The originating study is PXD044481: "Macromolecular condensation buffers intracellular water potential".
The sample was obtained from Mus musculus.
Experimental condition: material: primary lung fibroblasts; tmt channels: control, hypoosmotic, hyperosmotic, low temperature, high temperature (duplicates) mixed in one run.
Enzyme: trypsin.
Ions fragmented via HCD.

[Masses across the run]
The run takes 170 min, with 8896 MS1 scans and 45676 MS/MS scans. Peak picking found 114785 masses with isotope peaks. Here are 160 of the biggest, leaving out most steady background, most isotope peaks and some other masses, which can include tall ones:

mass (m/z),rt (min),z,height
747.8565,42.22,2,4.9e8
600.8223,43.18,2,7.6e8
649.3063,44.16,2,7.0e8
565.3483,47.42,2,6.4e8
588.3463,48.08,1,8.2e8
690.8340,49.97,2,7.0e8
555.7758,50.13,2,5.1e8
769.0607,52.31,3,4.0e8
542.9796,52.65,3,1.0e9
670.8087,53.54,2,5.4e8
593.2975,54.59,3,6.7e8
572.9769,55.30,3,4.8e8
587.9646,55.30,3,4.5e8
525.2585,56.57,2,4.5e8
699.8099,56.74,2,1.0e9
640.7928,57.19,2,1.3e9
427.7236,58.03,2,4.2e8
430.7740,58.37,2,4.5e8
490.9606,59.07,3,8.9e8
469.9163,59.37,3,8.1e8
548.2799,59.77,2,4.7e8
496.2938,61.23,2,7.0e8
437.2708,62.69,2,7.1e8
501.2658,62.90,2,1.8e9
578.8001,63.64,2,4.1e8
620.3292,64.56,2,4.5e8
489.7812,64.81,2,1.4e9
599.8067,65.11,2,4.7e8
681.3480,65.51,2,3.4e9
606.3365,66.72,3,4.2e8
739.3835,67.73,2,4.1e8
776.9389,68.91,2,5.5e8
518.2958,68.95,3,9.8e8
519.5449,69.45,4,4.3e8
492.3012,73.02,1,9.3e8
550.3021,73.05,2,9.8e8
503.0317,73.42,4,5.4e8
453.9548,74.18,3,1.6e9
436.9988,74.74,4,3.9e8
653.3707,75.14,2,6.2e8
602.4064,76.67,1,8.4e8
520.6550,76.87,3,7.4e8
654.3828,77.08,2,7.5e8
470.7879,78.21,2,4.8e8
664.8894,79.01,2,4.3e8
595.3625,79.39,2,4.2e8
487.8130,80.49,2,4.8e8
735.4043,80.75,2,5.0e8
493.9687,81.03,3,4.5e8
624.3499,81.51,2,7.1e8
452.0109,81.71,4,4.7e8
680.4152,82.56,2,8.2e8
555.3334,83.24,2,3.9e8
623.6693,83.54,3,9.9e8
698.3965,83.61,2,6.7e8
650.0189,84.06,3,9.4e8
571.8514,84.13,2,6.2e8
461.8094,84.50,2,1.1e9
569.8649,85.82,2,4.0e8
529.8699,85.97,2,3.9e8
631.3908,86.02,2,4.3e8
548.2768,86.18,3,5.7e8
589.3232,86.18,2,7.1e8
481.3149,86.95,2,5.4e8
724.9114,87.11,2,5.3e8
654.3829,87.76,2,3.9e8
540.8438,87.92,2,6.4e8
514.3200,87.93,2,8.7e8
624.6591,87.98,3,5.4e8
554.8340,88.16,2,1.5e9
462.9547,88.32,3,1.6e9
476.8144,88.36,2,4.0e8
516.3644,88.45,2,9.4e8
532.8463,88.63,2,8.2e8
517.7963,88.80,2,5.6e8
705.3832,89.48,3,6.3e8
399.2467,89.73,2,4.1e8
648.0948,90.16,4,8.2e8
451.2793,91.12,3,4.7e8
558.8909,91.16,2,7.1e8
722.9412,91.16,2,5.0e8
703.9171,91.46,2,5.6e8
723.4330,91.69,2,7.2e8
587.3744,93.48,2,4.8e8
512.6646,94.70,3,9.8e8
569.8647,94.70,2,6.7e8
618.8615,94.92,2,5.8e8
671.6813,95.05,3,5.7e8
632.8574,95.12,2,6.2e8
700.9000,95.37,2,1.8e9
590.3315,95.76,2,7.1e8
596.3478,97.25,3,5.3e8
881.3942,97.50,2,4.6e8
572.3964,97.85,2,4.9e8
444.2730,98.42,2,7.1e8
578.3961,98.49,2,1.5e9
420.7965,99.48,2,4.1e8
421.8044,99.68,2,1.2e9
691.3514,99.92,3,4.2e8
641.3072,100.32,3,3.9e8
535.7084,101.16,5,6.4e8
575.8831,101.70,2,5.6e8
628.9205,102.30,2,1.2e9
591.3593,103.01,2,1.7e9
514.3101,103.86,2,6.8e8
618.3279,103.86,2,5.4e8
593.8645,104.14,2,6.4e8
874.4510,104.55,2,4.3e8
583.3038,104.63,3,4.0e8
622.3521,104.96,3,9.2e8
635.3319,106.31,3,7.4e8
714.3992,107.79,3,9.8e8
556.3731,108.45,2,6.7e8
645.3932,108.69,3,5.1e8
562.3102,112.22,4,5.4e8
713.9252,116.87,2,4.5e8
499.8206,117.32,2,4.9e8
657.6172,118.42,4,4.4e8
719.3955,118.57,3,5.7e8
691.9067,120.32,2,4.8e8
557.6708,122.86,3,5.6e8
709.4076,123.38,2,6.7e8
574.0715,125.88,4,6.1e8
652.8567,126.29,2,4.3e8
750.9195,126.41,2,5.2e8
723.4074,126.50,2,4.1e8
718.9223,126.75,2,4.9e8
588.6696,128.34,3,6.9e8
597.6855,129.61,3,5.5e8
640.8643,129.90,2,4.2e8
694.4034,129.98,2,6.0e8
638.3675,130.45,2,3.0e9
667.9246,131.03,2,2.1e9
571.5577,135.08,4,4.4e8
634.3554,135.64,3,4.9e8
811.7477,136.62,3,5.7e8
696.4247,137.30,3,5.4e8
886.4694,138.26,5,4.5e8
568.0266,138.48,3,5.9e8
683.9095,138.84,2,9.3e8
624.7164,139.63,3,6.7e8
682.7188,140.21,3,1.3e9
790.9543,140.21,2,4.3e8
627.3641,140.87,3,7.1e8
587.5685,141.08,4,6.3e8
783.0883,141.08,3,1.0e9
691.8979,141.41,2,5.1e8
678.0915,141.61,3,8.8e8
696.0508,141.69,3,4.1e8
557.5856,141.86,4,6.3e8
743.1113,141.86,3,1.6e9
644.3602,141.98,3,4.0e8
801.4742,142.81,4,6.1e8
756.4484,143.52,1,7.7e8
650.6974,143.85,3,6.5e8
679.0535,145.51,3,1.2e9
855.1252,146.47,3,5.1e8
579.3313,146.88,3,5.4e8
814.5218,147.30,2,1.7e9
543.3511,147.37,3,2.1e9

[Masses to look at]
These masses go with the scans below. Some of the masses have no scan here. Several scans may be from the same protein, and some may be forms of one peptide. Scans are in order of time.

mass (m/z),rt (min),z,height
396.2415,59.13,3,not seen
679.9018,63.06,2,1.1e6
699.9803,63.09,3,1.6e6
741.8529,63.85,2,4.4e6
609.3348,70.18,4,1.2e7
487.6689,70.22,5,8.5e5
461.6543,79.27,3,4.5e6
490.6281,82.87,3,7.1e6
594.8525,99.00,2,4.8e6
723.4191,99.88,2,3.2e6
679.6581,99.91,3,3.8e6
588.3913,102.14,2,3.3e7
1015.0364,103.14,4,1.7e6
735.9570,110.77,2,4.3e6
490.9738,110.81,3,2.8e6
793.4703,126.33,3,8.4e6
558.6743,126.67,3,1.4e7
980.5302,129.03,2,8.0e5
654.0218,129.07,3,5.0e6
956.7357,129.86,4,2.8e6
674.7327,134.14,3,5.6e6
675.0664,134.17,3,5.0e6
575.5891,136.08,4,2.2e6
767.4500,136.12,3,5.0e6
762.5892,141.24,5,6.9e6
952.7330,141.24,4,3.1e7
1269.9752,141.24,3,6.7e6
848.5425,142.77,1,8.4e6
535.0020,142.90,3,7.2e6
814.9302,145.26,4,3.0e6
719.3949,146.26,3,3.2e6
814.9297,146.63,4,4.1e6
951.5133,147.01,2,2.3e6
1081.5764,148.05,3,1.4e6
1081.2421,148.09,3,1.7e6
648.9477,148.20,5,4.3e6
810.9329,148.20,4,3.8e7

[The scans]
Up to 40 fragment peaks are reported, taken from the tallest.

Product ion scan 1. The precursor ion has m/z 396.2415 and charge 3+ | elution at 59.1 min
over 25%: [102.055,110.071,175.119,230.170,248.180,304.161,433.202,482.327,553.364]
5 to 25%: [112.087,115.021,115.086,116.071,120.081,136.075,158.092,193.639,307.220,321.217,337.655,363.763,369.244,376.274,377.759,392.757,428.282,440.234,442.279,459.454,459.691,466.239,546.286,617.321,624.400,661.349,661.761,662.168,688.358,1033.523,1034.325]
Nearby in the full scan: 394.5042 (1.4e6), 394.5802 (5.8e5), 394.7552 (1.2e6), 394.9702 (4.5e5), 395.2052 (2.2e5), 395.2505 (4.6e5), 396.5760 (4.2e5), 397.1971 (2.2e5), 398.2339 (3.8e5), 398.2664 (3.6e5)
Assigned peaks:
102.055 imm E
112.087 imm R-NH3
158.092 y1-NH3
175.119 y1
193.639 b1²⁺
230.170 whole tag
304.161 y2
321.217 b4²⁺
369.244 b5-NH3²⁺
377.759 b5²⁺
433.202 y3
442.279 b6²⁺
482.327 b2-NH3
546.286 y4
553.364 b3-NH3
617.321 y5
624.400 b4-NH3
688.358 y6
Suggested sequence: (+229.16)-RLAALEER (99%)

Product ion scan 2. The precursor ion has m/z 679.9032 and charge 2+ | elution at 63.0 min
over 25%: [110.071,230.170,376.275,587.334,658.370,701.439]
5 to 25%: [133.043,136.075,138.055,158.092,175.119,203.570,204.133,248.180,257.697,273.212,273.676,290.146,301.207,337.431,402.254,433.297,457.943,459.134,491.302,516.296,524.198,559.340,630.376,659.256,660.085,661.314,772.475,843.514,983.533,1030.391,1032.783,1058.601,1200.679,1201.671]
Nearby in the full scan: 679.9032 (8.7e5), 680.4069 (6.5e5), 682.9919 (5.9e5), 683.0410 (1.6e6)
Assigned peaks:
230.170 whole tag
273.212 a1
301.207 b1
376.275 y1
402.254 b2
491.302 y2
516.296 b3
559.340 a4
587.334 b4
630.376 a5
658.370 b5
701.439 y4
772.475 y5
843.514 y6
983.533 b8
1058.601 y8
Suggested sequence: (+229.16)-ATNAAPLDK(+229.16) (99%)

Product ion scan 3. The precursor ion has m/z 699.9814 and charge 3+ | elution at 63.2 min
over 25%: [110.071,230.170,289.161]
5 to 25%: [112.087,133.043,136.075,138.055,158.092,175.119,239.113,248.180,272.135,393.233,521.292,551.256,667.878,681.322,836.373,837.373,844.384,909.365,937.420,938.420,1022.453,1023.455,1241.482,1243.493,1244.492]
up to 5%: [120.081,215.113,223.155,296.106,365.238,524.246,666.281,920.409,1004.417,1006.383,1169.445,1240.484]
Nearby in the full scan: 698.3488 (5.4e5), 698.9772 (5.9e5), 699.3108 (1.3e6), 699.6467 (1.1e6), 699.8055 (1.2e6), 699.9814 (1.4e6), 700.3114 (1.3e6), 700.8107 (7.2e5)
Assigned peaks: none
Suggested sequence: not identified

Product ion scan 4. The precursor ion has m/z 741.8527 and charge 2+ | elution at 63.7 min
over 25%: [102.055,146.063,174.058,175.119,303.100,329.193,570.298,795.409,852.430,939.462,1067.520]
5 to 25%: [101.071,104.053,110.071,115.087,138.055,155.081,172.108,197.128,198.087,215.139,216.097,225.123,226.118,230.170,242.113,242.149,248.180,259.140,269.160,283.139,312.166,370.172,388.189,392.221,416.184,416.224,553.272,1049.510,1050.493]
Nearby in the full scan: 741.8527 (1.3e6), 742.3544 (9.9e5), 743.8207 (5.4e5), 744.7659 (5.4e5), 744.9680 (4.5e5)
Assigned peaks:
101.071 imm Q
102.055 imm E
104.053 imm M
146.063 a1
155.081 internal-GP
174.058 b1
175.119 y1
198.087 internal-QS-H2O
216.097 internal-QS
226.118 internal-PQ
242.113 internal-SGP
242.149 internal-IQ
283.139 internal-GPQ
303.100 b2
312.166 y3-NH3
329.193 y3
370.172 internal-QSGP
388.189 a3
416.184 b3
416.224 y4
553.272 y6-NH3
570.298 y6
795.409 y8
852.430 y9
939.462 y10
1049.510 y11-H2O
1050.493 y11-NH3
1067.520 y11
Suggested sequence: (+42.01)-MEIQSGPQPGSPGR (99%)

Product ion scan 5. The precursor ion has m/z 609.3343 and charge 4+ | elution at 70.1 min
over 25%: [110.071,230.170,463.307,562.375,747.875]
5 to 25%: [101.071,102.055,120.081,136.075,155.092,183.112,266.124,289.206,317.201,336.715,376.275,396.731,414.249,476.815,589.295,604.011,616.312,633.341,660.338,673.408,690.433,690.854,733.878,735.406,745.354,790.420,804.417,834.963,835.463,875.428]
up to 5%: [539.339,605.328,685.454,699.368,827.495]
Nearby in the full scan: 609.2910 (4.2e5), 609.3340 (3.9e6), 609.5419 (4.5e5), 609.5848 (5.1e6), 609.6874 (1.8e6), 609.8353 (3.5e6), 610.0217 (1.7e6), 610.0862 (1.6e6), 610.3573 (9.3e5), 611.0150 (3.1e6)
Assigned peaks:
101.071 imm Q
102.055 imm E
110.071 imm H
136.075 imm Y
230.170 whole tag
266.124 internal-HQ
289.206 a1
317.201 b1
336.715 y4-H2O²⁺
376.275 y1
414.249 b2
463.307 y2
562.375 y3
616.312 b4
633.341 b7²⁺
673.408 y4-NH3
690.433 y4
690.854 b8²⁺
745.354 b5
747.875 b9²⁺
804.417 b10²⁺
827.495 y5
Suggested sequence: (+229.16)-SPSDEYK(+229.16)DNLHQVSK(+229.16) (99%)

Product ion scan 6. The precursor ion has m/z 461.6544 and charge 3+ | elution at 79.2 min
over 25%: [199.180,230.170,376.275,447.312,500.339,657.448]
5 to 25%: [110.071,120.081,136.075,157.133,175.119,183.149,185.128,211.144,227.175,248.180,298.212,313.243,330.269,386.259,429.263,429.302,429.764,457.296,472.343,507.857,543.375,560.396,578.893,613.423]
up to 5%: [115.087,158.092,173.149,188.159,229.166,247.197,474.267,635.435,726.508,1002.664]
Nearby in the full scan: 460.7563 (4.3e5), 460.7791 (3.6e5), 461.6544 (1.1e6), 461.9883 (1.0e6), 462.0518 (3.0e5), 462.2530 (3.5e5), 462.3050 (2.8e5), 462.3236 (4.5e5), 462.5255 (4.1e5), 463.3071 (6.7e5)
Assigned peaks:
157.133 internal-LA-CO
183.149 internal-PL-CO
185.128 internal-LA
199.180 a2
211.144 internal-PL
227.175 b2
230.170 whole tag
298.212 b3
376.275 y1
429.302 y2-H2O
447.312 y2
500.339 internal-AAK(+229.16)
507.857 y5²⁺
543.375 y6²⁺
560.396 y3
578.893 y7²⁺
613.423 internal-LAAK(+229.16)
635.435 y8²⁺
657.448 y4
726.508 b5
Suggested sequence: LLAAK(+229.16)PLAK(+229.16) (99%)

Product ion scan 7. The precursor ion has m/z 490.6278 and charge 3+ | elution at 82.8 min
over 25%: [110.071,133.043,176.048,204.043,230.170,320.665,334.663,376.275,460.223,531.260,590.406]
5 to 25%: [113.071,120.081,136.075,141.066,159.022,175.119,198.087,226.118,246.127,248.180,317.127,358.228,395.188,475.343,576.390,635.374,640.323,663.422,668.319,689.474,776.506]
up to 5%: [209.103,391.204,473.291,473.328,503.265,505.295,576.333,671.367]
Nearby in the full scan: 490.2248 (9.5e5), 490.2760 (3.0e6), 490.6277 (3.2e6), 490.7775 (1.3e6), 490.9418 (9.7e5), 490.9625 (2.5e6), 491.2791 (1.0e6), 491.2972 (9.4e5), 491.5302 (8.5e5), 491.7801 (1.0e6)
Assigned peaks:
110.071 imm H
209.103 internal-AH
230.170 whole tag
334.663 b4²⁺
376.275 y1
391.204 b5²⁺
460.223 b2
503.265 a3
531.260 b3
590.406 y3
640.323 a4
668.319 b4
689.474 y4
Suggested sequence: (+229.16)-DDAHLVTLK(+229.16) (99%)

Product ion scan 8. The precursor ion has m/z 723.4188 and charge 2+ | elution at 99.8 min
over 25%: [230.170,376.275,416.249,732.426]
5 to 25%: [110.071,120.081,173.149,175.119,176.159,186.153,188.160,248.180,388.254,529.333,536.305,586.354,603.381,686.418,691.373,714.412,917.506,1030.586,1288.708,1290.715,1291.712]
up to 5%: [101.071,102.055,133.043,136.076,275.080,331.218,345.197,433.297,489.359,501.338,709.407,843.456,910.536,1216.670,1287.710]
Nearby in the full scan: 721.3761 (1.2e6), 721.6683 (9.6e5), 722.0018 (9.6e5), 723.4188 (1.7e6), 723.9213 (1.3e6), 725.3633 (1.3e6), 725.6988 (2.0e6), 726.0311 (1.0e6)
Assigned peaks:
101.071 imm Q
133.043 imm C(cam)
230.170 whole tag
376.275 y1
388.254 a1
416.249 b1
501.338 a2
529.333 b2
536.305 y2
586.354 b3
686.418 a4
714.412 b4
732.426 y4
843.456 y5-NH3
910.536 b6
917.506 y6
1030.586 y7
Suggested sequence: (+229.16)-WIGQPVC(+57.02)K(+229.16) (99%)

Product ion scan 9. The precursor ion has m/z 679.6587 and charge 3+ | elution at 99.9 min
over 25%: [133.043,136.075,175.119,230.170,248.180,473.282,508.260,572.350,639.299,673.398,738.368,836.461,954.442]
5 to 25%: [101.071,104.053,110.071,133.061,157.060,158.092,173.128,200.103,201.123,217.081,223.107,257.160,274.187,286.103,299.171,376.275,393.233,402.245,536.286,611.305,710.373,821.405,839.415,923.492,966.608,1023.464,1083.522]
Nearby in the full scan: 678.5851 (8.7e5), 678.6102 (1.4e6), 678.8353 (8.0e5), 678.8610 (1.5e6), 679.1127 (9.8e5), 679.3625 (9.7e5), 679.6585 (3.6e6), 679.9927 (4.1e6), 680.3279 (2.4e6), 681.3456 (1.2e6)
Assigned peaks:
101.071 imm Q
104.053 imm M
133.043 imm C(cam)
136.075 imm Y
158.092 y1-NH3
173.128 internal-VT-CO
175.119 y1
200.103 internal-AQ
201.123 internal-VT
217.081 internal-TD
230.170 whole tag
257.160 y2-NH3
274.187 y2
299.171 internal-VAQ
393.233 b1
402.245 y3
473.282 y4
508.260 b2
572.350 y5
611.305 a3
639.299 b3
673.398 y6
710.373 a4
738.368 b4
821.405 b5-H2O
836.461 y7
839.415 b5
923.492 y8
954.442 b6
1083.522 y9
Suggested sequence: (+229.16)-YDMVTDC(+57.02)SYTVAQVR (99%)

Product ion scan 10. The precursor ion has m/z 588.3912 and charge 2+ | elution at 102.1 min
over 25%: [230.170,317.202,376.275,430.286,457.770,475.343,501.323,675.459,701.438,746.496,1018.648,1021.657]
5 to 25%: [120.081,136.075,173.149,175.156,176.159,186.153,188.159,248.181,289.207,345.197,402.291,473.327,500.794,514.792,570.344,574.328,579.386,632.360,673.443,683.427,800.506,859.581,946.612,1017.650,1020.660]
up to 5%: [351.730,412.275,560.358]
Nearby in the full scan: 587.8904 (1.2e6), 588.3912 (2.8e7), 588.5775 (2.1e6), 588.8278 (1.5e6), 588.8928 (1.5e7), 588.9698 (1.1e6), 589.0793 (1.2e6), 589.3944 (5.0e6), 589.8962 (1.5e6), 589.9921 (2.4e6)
Assigned peaks:
230.170 whole tag
289.207 a1
317.202 b1
376.275 y1
402.291 a2
412.275 b2-H2O
430.286 b2
473.327 a3
475.343 y2
501.323 b3
570.344 b4-H2O
579.386 p-H2O²⁺
673.443 a5
675.459 y4
683.427 b5-H2O
701.438 b5
746.496 y5
800.506 b6
859.581 y6
Suggested sequence: (+229.16)-SIASLVK(+229.16) (75%)

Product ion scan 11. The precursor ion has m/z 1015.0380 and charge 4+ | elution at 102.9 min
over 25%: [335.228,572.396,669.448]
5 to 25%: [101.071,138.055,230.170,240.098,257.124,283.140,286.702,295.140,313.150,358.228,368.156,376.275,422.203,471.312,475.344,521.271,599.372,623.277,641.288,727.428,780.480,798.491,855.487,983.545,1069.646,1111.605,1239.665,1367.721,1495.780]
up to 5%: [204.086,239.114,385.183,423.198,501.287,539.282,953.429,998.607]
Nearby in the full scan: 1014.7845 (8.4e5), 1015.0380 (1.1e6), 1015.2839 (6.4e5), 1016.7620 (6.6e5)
Assigned peaks:
101.071 imm Q
230.170 whole tag
257.124 internal-QQ
283.140 internal-QPG
286.702 y3²⁺
295.140 internal-PSQ-H2O
313.150 internal-PSQ
335.228 y4²⁺
358.228 b1
376.275 y1
385.183 internal-QQQ
471.312 b2
475.344 y2
539.282 internal-PSGPTV
572.396 y3
599.372 b3
669.448 y4
727.428 b4
780.480 y5-H2O
798.491 y5
855.487 b5
983.545 b6
998.607 y7
1069.646 y8
1111.605 b7
1239.665 b8
1367.721 b9
1495.780 b10
Suggested sequence: (+229.16)-QLQQQQQQQQPGQGTAEPSQPSGPTVASLEPPVK(+229.16) isolated at M+2 (98%)

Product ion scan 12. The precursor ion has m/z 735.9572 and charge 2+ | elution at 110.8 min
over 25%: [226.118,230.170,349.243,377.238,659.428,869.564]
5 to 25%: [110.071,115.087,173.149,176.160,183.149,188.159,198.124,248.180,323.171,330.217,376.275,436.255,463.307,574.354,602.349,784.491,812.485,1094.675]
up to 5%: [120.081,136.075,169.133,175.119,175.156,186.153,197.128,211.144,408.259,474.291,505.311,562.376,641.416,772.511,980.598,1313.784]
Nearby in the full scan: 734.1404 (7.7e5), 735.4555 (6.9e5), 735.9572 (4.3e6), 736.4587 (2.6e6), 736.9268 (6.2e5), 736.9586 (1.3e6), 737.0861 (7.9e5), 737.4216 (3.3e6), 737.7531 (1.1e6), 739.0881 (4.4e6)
Assigned peaks:
120.081 imm F
169.133 internal-PV-CO
183.149 internal-PI-CO
197.128 internal-PV
198.124 internal-PQ-CO
211.144 internal-PI
226.118 internal-PQ
230.170 whole tag
323.171 internal-PQP
330.217 y4²⁺
349.243 a1
376.275 y1
377.238 b1
436.255 internal-PQPI
463.307 y2
474.291 b2
562.376 y3
574.354 a3
602.349 b3
641.416 y4-H2O
659.428 y4
772.511 y5
784.491 a5
812.485 b5
869.564 y6
980.598 y7-NH3
1094.675 y8
Suggested sequence: (+229.16)-FPQPIPVSK(+229.16) (99%)

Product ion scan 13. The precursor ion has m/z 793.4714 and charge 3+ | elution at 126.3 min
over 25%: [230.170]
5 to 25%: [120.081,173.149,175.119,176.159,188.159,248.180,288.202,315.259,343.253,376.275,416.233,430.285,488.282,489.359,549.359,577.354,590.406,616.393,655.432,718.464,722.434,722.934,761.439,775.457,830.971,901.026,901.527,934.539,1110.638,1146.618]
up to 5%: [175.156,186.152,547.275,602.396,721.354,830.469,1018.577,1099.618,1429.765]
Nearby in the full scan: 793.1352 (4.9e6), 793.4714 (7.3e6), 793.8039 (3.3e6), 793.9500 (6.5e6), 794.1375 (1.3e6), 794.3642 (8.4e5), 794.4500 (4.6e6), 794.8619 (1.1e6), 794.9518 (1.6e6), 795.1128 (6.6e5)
Assigned peaks:
120.081 imm F
230.170 whole tag
315.259 a1
343.253 b1
376.275 y1
430.285 b2
489.359 y2
549.359 a3
577.354 b3
590.406 y3
616.393 b7²⁺
655.432 internal-PSIK(+229.16)
718.464 y4
722.434 b9²⁺
722.934 b9²⁺ 13C
761.439 b5
830.469 b11²⁺
830.971 b11²⁺ 13C
901.026 y12²⁺
901.527 y12²⁺ 13C
934.539 y6
1146.618 y8
Suggested sequence: (+229.16)-LSFPSIK(+229.16)PDTDQTLK(+229.16) isolated at M+1 (90%)

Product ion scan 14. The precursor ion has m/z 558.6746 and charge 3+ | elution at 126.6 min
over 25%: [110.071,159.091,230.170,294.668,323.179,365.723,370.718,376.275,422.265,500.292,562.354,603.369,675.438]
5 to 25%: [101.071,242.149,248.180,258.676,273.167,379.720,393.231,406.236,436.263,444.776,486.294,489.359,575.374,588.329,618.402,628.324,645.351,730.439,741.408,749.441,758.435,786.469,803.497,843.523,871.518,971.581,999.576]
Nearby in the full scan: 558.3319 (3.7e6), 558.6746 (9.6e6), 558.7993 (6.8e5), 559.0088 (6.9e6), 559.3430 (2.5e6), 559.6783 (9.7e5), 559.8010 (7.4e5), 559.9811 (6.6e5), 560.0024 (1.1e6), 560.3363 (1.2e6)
Assigned peaks:
101.071 imm Q
159.091 imm W
230.170 whole tag
242.149 internal-LQ
273.167 y2-NH3²⁺
294.668 b3²⁺
323.179 b4²⁺
370.718 b5-H2O²⁺
376.275 y1
379.720 b5²⁺
436.263 b6²⁺
500.292 b7²⁺
562.354 y2
588.329 b3
628.324 b4-NH3
645.351 b4
675.438 y3
730.439 a5
741.408 b5-NH3
758.435 b5
786.469 y4-NH3
803.497 y4
843.523 a6
871.518 b6
971.581 a7
999.576 b7
Suggested sequence: (+229.16)-RSDGLLQLWK(+229.16) (99%)

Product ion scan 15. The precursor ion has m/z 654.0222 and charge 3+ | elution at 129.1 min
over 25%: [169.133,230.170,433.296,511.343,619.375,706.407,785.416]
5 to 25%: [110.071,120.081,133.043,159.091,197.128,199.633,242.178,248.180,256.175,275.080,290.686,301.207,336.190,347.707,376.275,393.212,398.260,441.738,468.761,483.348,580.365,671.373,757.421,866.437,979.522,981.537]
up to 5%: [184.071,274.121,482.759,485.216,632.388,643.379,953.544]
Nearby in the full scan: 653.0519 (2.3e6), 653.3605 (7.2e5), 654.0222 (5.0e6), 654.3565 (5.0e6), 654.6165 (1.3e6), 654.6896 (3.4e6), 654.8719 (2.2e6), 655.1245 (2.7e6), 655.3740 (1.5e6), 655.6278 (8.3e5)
Assigned peaks:
133.043 imm C(cam)
159.091 imm W
169.133 internal-PV-CO
197.128 internal-PV
230.170 whole tag
274.121 internal-IC(+57.02)
275.080 internal-C(+57.02)N
301.207 b1
376.275 y1
398.260 b2
433.296 y2
483.348 a3
485.216 internal-PIC(+57.02)N
511.343 b3
619.375 y3
643.379 a4
671.373 b4
706.407 y4
757.421 a5
785.416 b5
866.437 y5
953.544 a7
979.522 y6
981.537 b7
Suggested sequence: (+229.16)-APIC(+57.02)NPVLC(+57.02)SWGK(+229.16) (99%)

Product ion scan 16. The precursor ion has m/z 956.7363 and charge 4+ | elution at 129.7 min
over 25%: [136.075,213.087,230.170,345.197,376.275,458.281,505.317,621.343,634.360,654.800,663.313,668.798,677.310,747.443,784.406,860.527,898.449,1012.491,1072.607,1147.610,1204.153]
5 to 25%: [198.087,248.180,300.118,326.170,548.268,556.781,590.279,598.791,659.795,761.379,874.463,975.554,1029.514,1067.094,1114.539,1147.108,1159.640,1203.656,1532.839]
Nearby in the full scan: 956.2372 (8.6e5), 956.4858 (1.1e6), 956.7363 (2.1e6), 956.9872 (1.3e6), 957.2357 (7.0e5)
Assigned peaks:
136.075 imm Y
213.087 internal-PD
230.170 whole tag
300.118 internal-SPD
326.170 internal-PDI
345.197 b1
376.275 y1
458.281 b2
505.317 y2
621.343 b3
634.360 y3
747.443 y4
784.406 b4
860.527 y5
898.449 b5
975.554 y6
1012.491 b6
1067.094 y15²⁺
1072.607 y7
1147.108 y16²⁺
1147.610 y16²⁺ 13C
1159.640 y8
1203.656 y17²⁺
1204.153 y17²⁺ 13C
1532.839 y11
Suggested sequence: (+229.16)-DIYYNNM(+15.99)EEIC(+57.02)GGEK(+229.16)PYLSPDILEEK(+229.16) isolated at M+1 (99%)

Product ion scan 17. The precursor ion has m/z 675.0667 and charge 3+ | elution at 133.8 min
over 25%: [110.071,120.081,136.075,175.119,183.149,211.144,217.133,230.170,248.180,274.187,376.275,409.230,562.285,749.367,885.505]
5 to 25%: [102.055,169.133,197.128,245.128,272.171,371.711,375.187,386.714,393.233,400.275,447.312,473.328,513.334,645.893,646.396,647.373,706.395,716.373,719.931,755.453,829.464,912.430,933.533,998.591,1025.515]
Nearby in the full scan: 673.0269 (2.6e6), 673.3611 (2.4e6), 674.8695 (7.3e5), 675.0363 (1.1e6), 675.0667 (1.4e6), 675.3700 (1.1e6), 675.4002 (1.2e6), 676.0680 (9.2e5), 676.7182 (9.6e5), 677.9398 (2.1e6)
Assigned peaks:
102.055 imm E
120.081 imm F
136.075 imm Y
175.119 y1
230.170 whole tag
393.233 b1
645.893 b7²⁺
646.396 b7²⁺ 13C
706.395 b4
Suggested sequence: (+229.16)-YVVDK(+229.16)LNFAPLER isolated at M+1 (45%)

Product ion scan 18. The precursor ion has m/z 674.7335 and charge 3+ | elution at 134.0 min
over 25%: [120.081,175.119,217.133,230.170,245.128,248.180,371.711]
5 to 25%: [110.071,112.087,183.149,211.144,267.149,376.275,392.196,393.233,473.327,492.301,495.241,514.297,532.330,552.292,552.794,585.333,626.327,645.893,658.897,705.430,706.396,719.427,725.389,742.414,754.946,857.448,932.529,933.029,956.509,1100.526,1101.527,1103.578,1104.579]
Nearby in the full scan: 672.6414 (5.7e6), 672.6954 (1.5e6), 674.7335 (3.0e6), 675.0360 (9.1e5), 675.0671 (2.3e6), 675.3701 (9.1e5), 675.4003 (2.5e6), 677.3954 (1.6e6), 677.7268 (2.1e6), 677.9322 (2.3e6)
Assigned peaks:
112.087 imm R-NH3
120.081 imm F
175.119 y1
230.170 whole tag
393.233 b1
492.301 b2
514.297 y4
532.330 b5²⁺
585.333 y5
645.893 b7²⁺
658.897 y9²⁺
706.396 b4
719.427 b8²⁺
754.946 b9²⁺
Suggested sequence: (+229.16)-YVVDK(+229.16)LNFAPLER (99%)

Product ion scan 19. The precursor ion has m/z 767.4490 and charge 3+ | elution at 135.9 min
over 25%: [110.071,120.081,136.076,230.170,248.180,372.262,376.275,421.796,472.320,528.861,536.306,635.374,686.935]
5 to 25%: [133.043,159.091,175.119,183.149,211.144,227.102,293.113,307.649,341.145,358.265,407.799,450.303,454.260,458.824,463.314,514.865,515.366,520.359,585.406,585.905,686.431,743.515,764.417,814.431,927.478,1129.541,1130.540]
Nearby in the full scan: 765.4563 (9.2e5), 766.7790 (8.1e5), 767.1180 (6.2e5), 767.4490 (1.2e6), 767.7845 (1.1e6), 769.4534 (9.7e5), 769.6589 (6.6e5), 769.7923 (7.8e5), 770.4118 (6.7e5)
Assigned peaks:
133.043 imm C(cam)
136.076 imm Y
230.170 whole tag
293.113 internal-YE
358.265 y1-H2O
372.262 b3²⁺
376.275 y1
421.796 b4²⁺
463.314 b5-H2O²⁺
472.320 b5²⁺
528.861 b6²⁺
536.306 y2
585.406 b7²⁺
585.905 b7²⁺ 13C
635.374 y3
686.431 b9²⁺
686.935 b9²⁺ 13C
743.515 b3
764.417 y4
927.478 y5
1129.541 y7
1130.540 y7 13C
Suggested sequence: (+229.16)-K(+229.16)GVVTLLSDYEVC(+57.02)K(+229.16) isolated at M+2 (99%)

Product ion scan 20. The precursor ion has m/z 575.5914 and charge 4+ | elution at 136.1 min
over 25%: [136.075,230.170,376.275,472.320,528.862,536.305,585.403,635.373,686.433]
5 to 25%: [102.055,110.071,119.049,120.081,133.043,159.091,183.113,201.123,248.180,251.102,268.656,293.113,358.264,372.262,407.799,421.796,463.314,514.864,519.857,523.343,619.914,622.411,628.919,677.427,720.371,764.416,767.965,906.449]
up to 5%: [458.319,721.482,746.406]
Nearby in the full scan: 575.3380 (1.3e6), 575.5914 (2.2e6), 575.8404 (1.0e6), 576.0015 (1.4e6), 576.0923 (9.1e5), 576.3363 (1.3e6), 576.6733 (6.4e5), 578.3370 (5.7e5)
Assigned peaks:
102.055 imm E
133.043 imm C(cam)
136.075 imm Y
183.113 internal-VT-H2O
201.123 internal-VT
230.170 whole tag
268.656 y2²⁺
293.113 internal-YE
358.264 y1-H2O
372.262 b3²⁺
376.275 y1
421.796 b4²⁺
463.314 b5-H2O²⁺
472.320 b5²⁺
519.857 b6-H2O²⁺
528.862 b6²⁺
536.305 y2
585.403 b7²⁺
619.914 b8-H2O²⁺
628.919 b8²⁺
635.373 y3
677.427 b9-H2O²⁺
686.433 b9²⁺
720.371 y10-NH3²⁺
746.406 y4-H2O
764.416 y4
767.965 b10²⁺
Suggested sequence: (+229.16)-K(+229.16)GVVTLLSDYEVC(+57.02)K(+229.16) isolated at M+1 (99%)

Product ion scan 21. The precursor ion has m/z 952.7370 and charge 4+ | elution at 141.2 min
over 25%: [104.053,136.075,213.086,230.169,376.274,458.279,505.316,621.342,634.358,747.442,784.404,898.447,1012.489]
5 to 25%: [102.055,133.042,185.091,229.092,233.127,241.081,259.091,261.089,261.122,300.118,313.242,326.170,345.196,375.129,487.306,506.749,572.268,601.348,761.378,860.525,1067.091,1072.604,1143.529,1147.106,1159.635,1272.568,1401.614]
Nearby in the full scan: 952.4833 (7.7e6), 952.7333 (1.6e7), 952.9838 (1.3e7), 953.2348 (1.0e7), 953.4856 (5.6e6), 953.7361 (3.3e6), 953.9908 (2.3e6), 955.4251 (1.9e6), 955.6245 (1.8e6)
Assigned peaks:
102.055 imm E
104.053 imm M
133.042 imm C(cam)
136.075 imm Y
185.091 internal-SP
213.086 internal-PD
229.092 internal-NN
230.169 whole tag
233.127 internal-PY-CO
241.081 internal-EE-H2O
259.091 internal-EE
261.089 internal-ME
261.122 internal-PY
300.118 internal-SPD
326.170 internal-PDI
345.196 b1
375.129 internal-NME
376.274 y1
458.279 b2
487.306 y2-H2O
505.316 y2
601.348 internal-GGEK(+229.16)
621.342 b3
634.358 y3
747.442 y4
784.404 b4
860.525 y5
898.447 b5
1012.489 b6
1067.091 y15²⁺
1072.604 y7
1143.529 b7
1147.106 y16²⁺
1159.635 y8
1272.568 b8
1401.614 b9
Suggested sequence: (+229.16)-DIYYNNMEEIC(+57.02)GGEK(+229.16)PYLSPDILEEK(+229.16) isolated at M+1 (99%)

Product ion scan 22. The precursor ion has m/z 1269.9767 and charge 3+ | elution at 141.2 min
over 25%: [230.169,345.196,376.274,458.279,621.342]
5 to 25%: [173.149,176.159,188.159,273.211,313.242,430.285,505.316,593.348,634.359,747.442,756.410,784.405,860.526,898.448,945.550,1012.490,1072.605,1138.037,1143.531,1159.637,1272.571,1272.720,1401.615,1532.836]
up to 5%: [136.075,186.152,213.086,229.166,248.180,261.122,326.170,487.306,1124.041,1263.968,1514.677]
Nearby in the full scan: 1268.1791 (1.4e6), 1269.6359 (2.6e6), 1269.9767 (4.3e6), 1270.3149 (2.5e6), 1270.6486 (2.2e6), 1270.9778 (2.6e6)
Assigned peaks:
136.075 imm Y
213.086 internal-PD
230.169 whole tag
261.122 internal-PY
326.170 internal-PDI
345.196 b1
376.274 y1
430.285 a2
458.279 b2
487.306 y2-H2O
505.316 y2
593.348 a3
621.342 b3
634.359 y3
747.442 y4
756.410 a4
784.405 b4
860.526 y5
898.448 b5
945.550 y12²⁺
1012.490 b6
1072.605 y7
1138.037 b15²⁺
1143.531 b7
1159.637 y8
1263.968 p-NH3³⁺
1272.571 b8
1272.720 y9
1401.615 b9
1532.836 y11
Suggested sequence: (+229.16)-DIYYNNMEEIC(+57.02)GGEK(+229.16)PYLSPDILEEK(+229.16) isolated at M+1 (99%)

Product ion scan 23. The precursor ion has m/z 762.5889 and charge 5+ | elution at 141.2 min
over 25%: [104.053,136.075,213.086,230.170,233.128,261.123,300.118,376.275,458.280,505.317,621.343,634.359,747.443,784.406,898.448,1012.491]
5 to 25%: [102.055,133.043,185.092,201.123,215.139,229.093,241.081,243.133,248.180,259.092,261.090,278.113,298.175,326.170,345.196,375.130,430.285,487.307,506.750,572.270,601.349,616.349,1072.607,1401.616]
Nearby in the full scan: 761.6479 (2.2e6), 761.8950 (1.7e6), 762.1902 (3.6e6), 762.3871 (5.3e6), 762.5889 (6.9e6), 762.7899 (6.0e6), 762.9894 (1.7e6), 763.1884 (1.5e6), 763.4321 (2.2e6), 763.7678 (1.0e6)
Assigned peaks:
102.055 imm E
104.053 imm M
133.043 imm C(cam)
136.075 imm Y
185.092 internal-SP
201.123 internal-LS
213.086 internal-PD
215.139 internal-EI-CO
229.093 internal-NN
230.170 whole tag
233.128 internal-PY-CO
241.081 internal-EE-H2O
243.133 internal-EI
259.092 internal-EE
261.090 internal-ME
261.123 internal-PY
278.113 internal-YN
298.175 internal-LSP
300.118 internal-SPD
326.170 internal-PDI
345.196 b1
375.130 internal-NME
376.275 y1
430.285 a2
458.280 b2
487.307 y2-H2O
505.317 y2
601.349 internal-GGEK(+229.16)
616.349 y3-H2O
621.343 b3
634.359 y3
747.443 y4
784.406 b4
898.448 b5
1012.491 b6
1072.607 y7
1401.616 b9
Suggested sequence: (+229.16)-DIYYNNMEEIC(+57.02)GGEK(+229.16)PYLSPDILEEK(+229.16) isolated at M+2 (90%)

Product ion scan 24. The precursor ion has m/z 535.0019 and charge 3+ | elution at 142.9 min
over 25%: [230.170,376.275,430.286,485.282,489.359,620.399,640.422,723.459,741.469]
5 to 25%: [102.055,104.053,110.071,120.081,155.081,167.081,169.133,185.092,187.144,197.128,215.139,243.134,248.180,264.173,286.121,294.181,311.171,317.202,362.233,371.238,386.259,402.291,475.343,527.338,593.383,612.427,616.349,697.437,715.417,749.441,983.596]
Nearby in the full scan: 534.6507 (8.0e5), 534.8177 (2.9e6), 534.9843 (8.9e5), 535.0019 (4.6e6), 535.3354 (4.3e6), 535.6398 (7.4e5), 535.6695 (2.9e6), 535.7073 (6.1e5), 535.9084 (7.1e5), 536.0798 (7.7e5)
Assigned peaks:
102.055 imm E
104.053 imm M
187.144 internal-IT-CO
197.128 internal-IT-H2O
215.139 internal-IT
230.170 whole tag
243.134 internal-IE
317.202 b1
376.275 y1
402.291 a2
430.286 b2
489.359 y2
527.338 b3
612.427 a4
620.399 y3
640.422 b4
723.459 b5-H2O
741.469 b5
749.441 y4
983.596 b7
Suggested sequence: (+229.16)-SLPITIEMLK(+229.16) (99%)

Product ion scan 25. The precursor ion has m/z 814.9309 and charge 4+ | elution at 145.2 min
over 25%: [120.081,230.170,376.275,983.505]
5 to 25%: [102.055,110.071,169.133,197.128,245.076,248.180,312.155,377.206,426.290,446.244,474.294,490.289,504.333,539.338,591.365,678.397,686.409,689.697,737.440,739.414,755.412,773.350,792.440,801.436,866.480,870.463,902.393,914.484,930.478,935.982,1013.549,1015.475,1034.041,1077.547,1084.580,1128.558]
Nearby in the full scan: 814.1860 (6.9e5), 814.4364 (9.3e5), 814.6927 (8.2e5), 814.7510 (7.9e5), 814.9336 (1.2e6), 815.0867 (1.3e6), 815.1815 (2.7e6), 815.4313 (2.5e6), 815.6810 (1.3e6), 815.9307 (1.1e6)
Assigned peaks:
102.055 imm E
110.071 imm H
120.081 imm F
169.133 internal-PV-CO
197.128 internal-PV
230.170 whole tag
245.076 internal-DE
312.155 internal-PVD
376.275 y1
377.206 b1
426.290 b2-CH4SO
490.289 b2
539.338 y2
686.409 b4
689.697 y13³⁺
737.440 b5-CH4SO
739.414 y8²⁺
755.412 y4
801.436 b5
866.480 b6-CH4SO
870.463 y10²⁺
930.478 b6
935.982 y11²⁺
983.505 y6
1013.549 b7-CH4SO
1034.041 y13²⁺
1077.547 b7
Suggested sequence: (+229.16)-M(+15.99)LPVDEFLPVMFDK(+229.16)HPMSEYK(+229.16) (99%)

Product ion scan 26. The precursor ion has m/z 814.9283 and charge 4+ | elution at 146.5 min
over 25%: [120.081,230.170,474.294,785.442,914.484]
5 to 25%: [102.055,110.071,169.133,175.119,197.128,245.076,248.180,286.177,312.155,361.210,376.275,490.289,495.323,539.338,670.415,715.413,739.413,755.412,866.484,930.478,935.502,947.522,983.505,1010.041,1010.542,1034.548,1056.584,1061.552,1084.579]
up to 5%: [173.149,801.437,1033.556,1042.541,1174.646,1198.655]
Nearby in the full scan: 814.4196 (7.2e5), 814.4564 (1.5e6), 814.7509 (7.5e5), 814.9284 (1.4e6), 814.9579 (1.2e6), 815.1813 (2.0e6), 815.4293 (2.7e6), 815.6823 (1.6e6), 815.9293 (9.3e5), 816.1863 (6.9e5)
The same precursor as scan 25. A modification may sit on another residue here, which would move the fragments between the two sites. Recurring here: that scan's y1, y2, y4, y6 and y8²⁺.
Assigned peaks:
102.055 imm E
110.071 imm H
120.081 imm F
169.133 internal-PV-CO
197.128 internal-PV
230.170 whole tag
245.076 internal-DE
312.155 internal-PVD
361.210 b1
376.275 y1
474.294 b2
495.323 internal-K(+229.16)H
539.338 y2
670.415 b4
739.413 y8²⁺
755.412 y4
785.442 b5
914.484 b6
983.505 y6
1033.556 a7
1061.552 b7
1174.646 b8
Suggested sequence: (+229.16)-MLPVDEFLPVM(+15.99)FDK(+229.16)HPMSEYK(+229.16) (99%)

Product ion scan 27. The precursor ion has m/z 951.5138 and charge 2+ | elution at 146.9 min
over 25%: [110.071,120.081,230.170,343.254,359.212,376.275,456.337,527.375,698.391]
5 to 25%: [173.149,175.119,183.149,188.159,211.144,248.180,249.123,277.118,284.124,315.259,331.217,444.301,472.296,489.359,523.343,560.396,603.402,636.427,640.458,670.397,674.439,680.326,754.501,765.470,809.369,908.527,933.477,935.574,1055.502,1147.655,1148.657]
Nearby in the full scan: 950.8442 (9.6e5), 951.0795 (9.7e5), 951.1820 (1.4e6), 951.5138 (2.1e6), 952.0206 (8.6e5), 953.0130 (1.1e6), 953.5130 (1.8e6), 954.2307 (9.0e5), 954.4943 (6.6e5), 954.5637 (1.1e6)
Assigned peaks:
120.081 imm F
230.170 whole tag
376.275 y1
489.359 y2
603.402 y3
680.326 b4
809.369 b5
1055.502 b7
Suggested sequence: (+229.16)-MGFDEVFMINLK(+229.16) (99%)

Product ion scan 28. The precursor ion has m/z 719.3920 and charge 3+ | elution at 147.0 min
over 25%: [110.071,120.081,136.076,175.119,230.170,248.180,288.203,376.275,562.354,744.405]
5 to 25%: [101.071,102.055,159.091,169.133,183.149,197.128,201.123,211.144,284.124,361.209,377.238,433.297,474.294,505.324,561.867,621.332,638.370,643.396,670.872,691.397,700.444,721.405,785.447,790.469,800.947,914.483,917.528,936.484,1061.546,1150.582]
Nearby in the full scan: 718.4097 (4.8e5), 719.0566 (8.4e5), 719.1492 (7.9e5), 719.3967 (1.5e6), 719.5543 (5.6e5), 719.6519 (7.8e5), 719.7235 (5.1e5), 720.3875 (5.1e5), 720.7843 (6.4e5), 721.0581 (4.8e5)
Assigned peaks:
102.055 imm E
120.081 imm F
230.170 whole tag
361.209 b1
376.275 y1
474.294 b2
638.370 y3
721.405 y4-CH4SO
785.447 b5
914.483 b6
917.528 y6-CH4SO
1061.546 b7
Suggested sequence: (+229.16)-MLPVDEFLPVM(+15.99)FDK(+229.16) isolated at M+1 (90%); else (+229.16)-MLPVDEFLP(+15.99)VMFDK(+229.16) isolated at M+1 (10%)

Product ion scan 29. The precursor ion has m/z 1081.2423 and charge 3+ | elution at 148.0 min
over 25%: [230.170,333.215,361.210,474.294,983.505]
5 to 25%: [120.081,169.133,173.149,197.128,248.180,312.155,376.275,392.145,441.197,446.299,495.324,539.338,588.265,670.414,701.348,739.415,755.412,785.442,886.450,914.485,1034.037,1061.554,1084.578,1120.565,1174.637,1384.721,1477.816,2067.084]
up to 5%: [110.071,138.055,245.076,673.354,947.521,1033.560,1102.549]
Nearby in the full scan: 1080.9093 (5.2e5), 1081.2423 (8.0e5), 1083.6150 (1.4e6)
Assigned peaks:
110.071 imm H
120.081 imm F
169.133 internal-PV-CO
197.128 internal-PV
230.170 whole tag
245.076 internal-DE
312.155 internal-PVD
333.215 a1
361.210 b1
376.275 y1
392.145 internal-DEF
441.197 internal-PVDE
446.299 a2
474.294 b2
495.324 internal-K(+229.16)H
539.338 y2
588.265 internal-PVDEF
670.414 b4
701.348 internal-PVDEFL
739.415 y8²⁺
755.412 y4
785.442 b5
886.450 y5
914.485 b6
947.521 internal-PVMFDK(+229.16)
983.505 y6
1033.560 a7
1034.037 y13²⁺
1061.554 b7
1102.549 y7-H2O
1120.565 y7
1174.637 b8
1477.816 y8
2067.084 y13
Suggested sequence: (+229.16)-MLPVDEFLPVMFDK(+229.16)HPMSEYK(+229.16) isolated at M+1 (99%)

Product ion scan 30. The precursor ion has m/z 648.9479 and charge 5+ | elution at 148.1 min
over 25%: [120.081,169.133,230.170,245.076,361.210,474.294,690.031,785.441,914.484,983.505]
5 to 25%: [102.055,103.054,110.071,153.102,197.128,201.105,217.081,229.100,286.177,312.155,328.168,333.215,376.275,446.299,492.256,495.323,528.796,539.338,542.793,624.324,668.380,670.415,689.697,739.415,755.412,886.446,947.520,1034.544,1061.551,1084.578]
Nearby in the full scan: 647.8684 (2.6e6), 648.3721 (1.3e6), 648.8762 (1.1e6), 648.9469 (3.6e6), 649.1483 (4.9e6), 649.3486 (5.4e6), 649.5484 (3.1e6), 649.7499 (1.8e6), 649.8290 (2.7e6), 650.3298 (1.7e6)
Compared with scan 26, this peptide measures about 15.98 Da lighter. Shared peaks include scan 26's b5, b6, b7, y1, y2, y4, y6 and y8²⁺.
Assigned peaks:
102.055 imm E
110.071 imm H
120.081 imm F
169.133 internal-PV-CO
197.128 internal-PV
201.105 internal-PM-CO
217.081 internal-SE
229.100 internal-PM
230.170 whole tag
245.076 internal-DE
312.155 internal-PVD
328.168 internal-PVM
333.215 a1
361.210 b1
376.275 y1
446.299 a2
474.294 b2
492.256 y6²⁺
495.323 internal-K(+229.16)H
539.338 y2
624.324 y11³⁺
668.380 y3
670.415 b4
689.697 y13³⁺
690.031 y13³⁺ 13C
739.415 y8²⁺
755.412 y4
785.441 b5
886.446 y5
914.484 b6
947.520 internal-PVMFDK(+229.16)
983.505 y6
1061.551 b7
Suggested sequence: (+229.16)-MLPVDEFLPVMFDK(+229.16)HPMSEYK(+229.16) (99%)

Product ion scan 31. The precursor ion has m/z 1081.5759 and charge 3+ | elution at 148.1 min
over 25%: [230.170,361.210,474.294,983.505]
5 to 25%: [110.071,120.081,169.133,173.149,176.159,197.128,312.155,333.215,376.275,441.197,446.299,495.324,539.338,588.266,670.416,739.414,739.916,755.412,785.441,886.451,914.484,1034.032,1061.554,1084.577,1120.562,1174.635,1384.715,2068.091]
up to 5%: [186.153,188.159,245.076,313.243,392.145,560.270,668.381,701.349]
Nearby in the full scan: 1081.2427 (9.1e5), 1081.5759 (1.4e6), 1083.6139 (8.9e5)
Assigned peaks:
110.071 imm H
120.081 imm F
169.133 internal-PV-CO
197.128 internal-PV
230.170 whole tag
245.076 internal-DE
312.155 internal-PVD
333.215 a1
361.210 b1
376.275 y1
392.145 internal-DEF
441.197 internal-PVDE
446.299 a2
474.294 b2
495.324 internal-K(+229.16)H
539.338 y2
588.266 internal-PVDEF
668.381 y3
670.416 b4
701.349 internal-PVDEFL
739.414 y8²⁺
739.916 y8²⁺ 13C
755.412 y4
785.441 b5
886.451 y5
914.484 b6
983.505 y6
1034.032 y13²⁺
1061.554 b7
1120.562 y7
1174.635 b8
Suggested sequence: (+229.16)-MLPVDEFLPVMFDK(+229.16)HPMSEYK(+229.16) isolated at M+2 (99%)

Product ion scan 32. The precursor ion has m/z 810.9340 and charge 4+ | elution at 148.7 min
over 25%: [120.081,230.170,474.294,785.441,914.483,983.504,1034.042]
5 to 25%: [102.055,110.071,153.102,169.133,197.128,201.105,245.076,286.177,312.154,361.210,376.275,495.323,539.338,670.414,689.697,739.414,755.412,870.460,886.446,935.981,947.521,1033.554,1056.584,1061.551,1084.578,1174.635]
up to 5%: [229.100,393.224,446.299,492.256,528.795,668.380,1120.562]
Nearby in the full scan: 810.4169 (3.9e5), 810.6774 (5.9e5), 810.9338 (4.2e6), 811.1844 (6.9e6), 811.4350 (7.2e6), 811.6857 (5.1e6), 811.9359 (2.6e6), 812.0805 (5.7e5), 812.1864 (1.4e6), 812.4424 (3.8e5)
Same neutral mass as scan 30, in a different charge state. Shared peaks include that scan's y2, y3, y4, y5, y6, y6²⁺, y8²⁺ and y13³⁺.
Assigned peaks:
102.055 imm E
110.071 imm H
120.081 imm F
169.133 internal-PV-CO
197.128 internal-PV
201.105 internal-PM-CO
229.100 internal-PM
230.170 whole tag
245.076 internal-DE
312.154 internal-PVD
361.210 b1
376.275 y1
446.299 a2
474.294 b2
492.256 y6²⁺
495.323 internal-K(+229.16)H
539.338 y2
668.380 y3
670.414 b4
689.697 y13³⁺
739.414 y8²⁺
755.412 y4
785.441 b5
870.460 y10²⁺
886.446 y5
914.483 b6
935.981 y11²⁺
947.521 internal-PVMFDK(+229.16)
983.504 y6
1033.554 a7
1034.042 y13²⁺
1061.551 b7
1120.562 y7
1174.635 b8
Suggested sequence: (+229.16)-MLPVDEFLPVMFDK(+229.16)HPMSEYK(+229.16) (99%)

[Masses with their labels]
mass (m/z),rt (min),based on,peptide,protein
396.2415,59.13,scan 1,(+229.16)-RLAALEER,Olfml3
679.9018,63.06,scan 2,(+229.16)-ATNAAPLDK(+229.16),Med1
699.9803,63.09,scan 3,no label,-
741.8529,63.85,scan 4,(+42.01)-MEIQSGPQPGSPGR,Ttll12
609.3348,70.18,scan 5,(+229.16)-SPSDEYK(+229.16)DNLHQVSK(+229.16),Mrto4
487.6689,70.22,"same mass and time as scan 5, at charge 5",(+229.16)-SPSDEYK(+229.16)DNLHQVSK(+229.16),Mrto4
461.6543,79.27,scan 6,LLAAK(+229.16)PLAK(+229.16),Colgalt1
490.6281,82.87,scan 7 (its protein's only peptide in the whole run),(+229.16)-DDAHLVTLK(+229.16),Synj2 (rests on one peptide)
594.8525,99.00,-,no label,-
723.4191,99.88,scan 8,(+229.16)-WIGQPVC(+57.02)K(+229.16),Cfh
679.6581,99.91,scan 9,(+229.16)-YDMVTDC(+57.02)SYTVAQVR,Olfml3
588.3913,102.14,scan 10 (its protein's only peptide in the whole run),(+229.16)-SIASLVK(+229.16) (uncertain),"Rcor1, if the peptide is right (rests on one peptide)"
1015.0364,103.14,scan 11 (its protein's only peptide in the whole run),(+229.16)-QLQQQQQQQQPGQGTAEPSQPSGPTVASLEPPVK(+229.16) isolated at M+2,Phlda1 (rests on one peptide)
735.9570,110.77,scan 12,(+229.16)-FPQPIPVSK(+229.16),Med1
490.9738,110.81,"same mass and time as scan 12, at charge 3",(+229.16)-FPQPIPVSK(+229.16),Med1
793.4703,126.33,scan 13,(+229.16)-LSFPSIK(+229.16)PDTDQTLK(+229.16) isolated at M+1,Dpf2
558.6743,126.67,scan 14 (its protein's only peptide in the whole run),(+229.16)-RSDGLLQLWK(+229.16),Phlda1 (rests on one peptide)
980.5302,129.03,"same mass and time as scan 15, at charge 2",(+229.16)-APIC(+57.02)NPVLC(+57.02)SWGK(+229.16),Esd
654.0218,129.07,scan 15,(+229.16)-APIC(+57.02)NPVLC(+57.02)SWGK(+229.16),Esd
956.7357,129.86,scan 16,(+229.16)-DIYYNNM(+15.99)EEIC(+57.02)GGEK(+229.16)PYLSPDILEEK(+229.16) isolated at M+1,Atl3
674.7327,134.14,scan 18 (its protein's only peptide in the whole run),(+229.16)-YVVDK(+229.16)LNFAPLER,Nrdc (rests on one peptide)
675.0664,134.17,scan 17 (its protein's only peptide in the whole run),(+229.16)-YVVDK(+229.16)LNFAPLER isolated at M+1 (only a guess),"Nrdc, if the peptide is right (rests on one peptide)"
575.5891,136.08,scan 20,(+229.16)-K(+229.16)GVVTLLSDYEVC(+57.02)K(+229.16) isolated at M+1,Mrto4
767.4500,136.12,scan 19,(+229.16)-K(+229.16)GVVTLLSDYEVC(+57.02)K(+229.16) isolated at M+2,Mrto4
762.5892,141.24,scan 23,(+229.16)-DIYYNNMEEIC(+57.02)GGEK(+229.16)PYLSPDILEEK(+229.16) isolated at M+2,Atl3
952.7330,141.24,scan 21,(+229.16)-DIYYNNMEEIC(+57.02)GGEK(+229.16)PYLSPDILEEK(+229.16) isolated at M+1,Atl3
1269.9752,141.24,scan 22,(+229.16)-DIYYNNMEEIC(+57.02)GGEK(+229.16)PYLSPDILEEK(+229.16) isolated at M+1,Atl3
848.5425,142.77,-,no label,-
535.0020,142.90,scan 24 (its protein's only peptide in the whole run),(+229.16)-SLPITIEMLK(+229.16),Phactr4 (rests on one peptide)
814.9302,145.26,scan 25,(+229.16)-M(+15.99)LPVDEFLPVMFDK(+229.16)HPMSEYK(+229.16),Colgalt1
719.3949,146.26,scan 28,(+229.16)-MLPVDEFLPVM(+15.99)FDK(+229.16) isolated at M+1 (site uncertain),Colgalt1
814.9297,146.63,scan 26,(+229.16)-MLPVDEFLPVM(+15.99)FDK(+229.16)HPMSEYK(+229.16),Colgalt1
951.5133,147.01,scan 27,(+229.16)-MGFDEVFMINLK(+229.16),Colgalt1
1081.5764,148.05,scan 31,(+229.16)-MLPVDEFLPVMFDK(+229.16)HPMSEYK(+229.16) isolated at M+2,Colgalt1
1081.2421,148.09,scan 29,(+229.16)-MLPVDEFLPVMFDK(+229.16)HPMSEYK(+229.16) isolated at M+1,Colgalt1
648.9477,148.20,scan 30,(+229.16)-MLPVDEFLPVMFDK(+229.16)HPMSEYK(+229.16),Colgalt1
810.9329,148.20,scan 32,(+229.16)-MLPVDEFLPVMFDK(+229.16)HPMSEYK(+229.16),Colgalt1

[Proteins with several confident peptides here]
- Scans 1 and 9: 2 peptides of Olfactomedin-like protein 3 (Olfml3, Q8BK62). These scans cover residues 33-40 and 129-143 of its 406 residues.
- Scans 2 and 12: 2 peptides of Mediator of RNA polymerase II transcription subunit 1 (Med1, Q925J9). These scans cover residues 194-202 and 307-315 of its 1575 residues.
- Scans 5, 19 and 20: 2 peptides of mRNA turnover protein 4 homolog (Mrto4, Q9D0I8). These scans cover residues 80-94 and 164-177 of its 239 residues.
- Scans 6, 25, 26, 27, 28, 29, 30, 31 and 32: 4 peptides of Procollagen galactosyltransferase 1 (Colgalt1, Q8K297). These scans cover residues 333-344 and 504-533 of its 617 residues.
- Scans 11 and 14: 2 peptides of Pleckstrin homology-like domain family A member 1 (Phlda1, Q62392). These scans cover residues 162-171 and 189-222 of its 405 residues.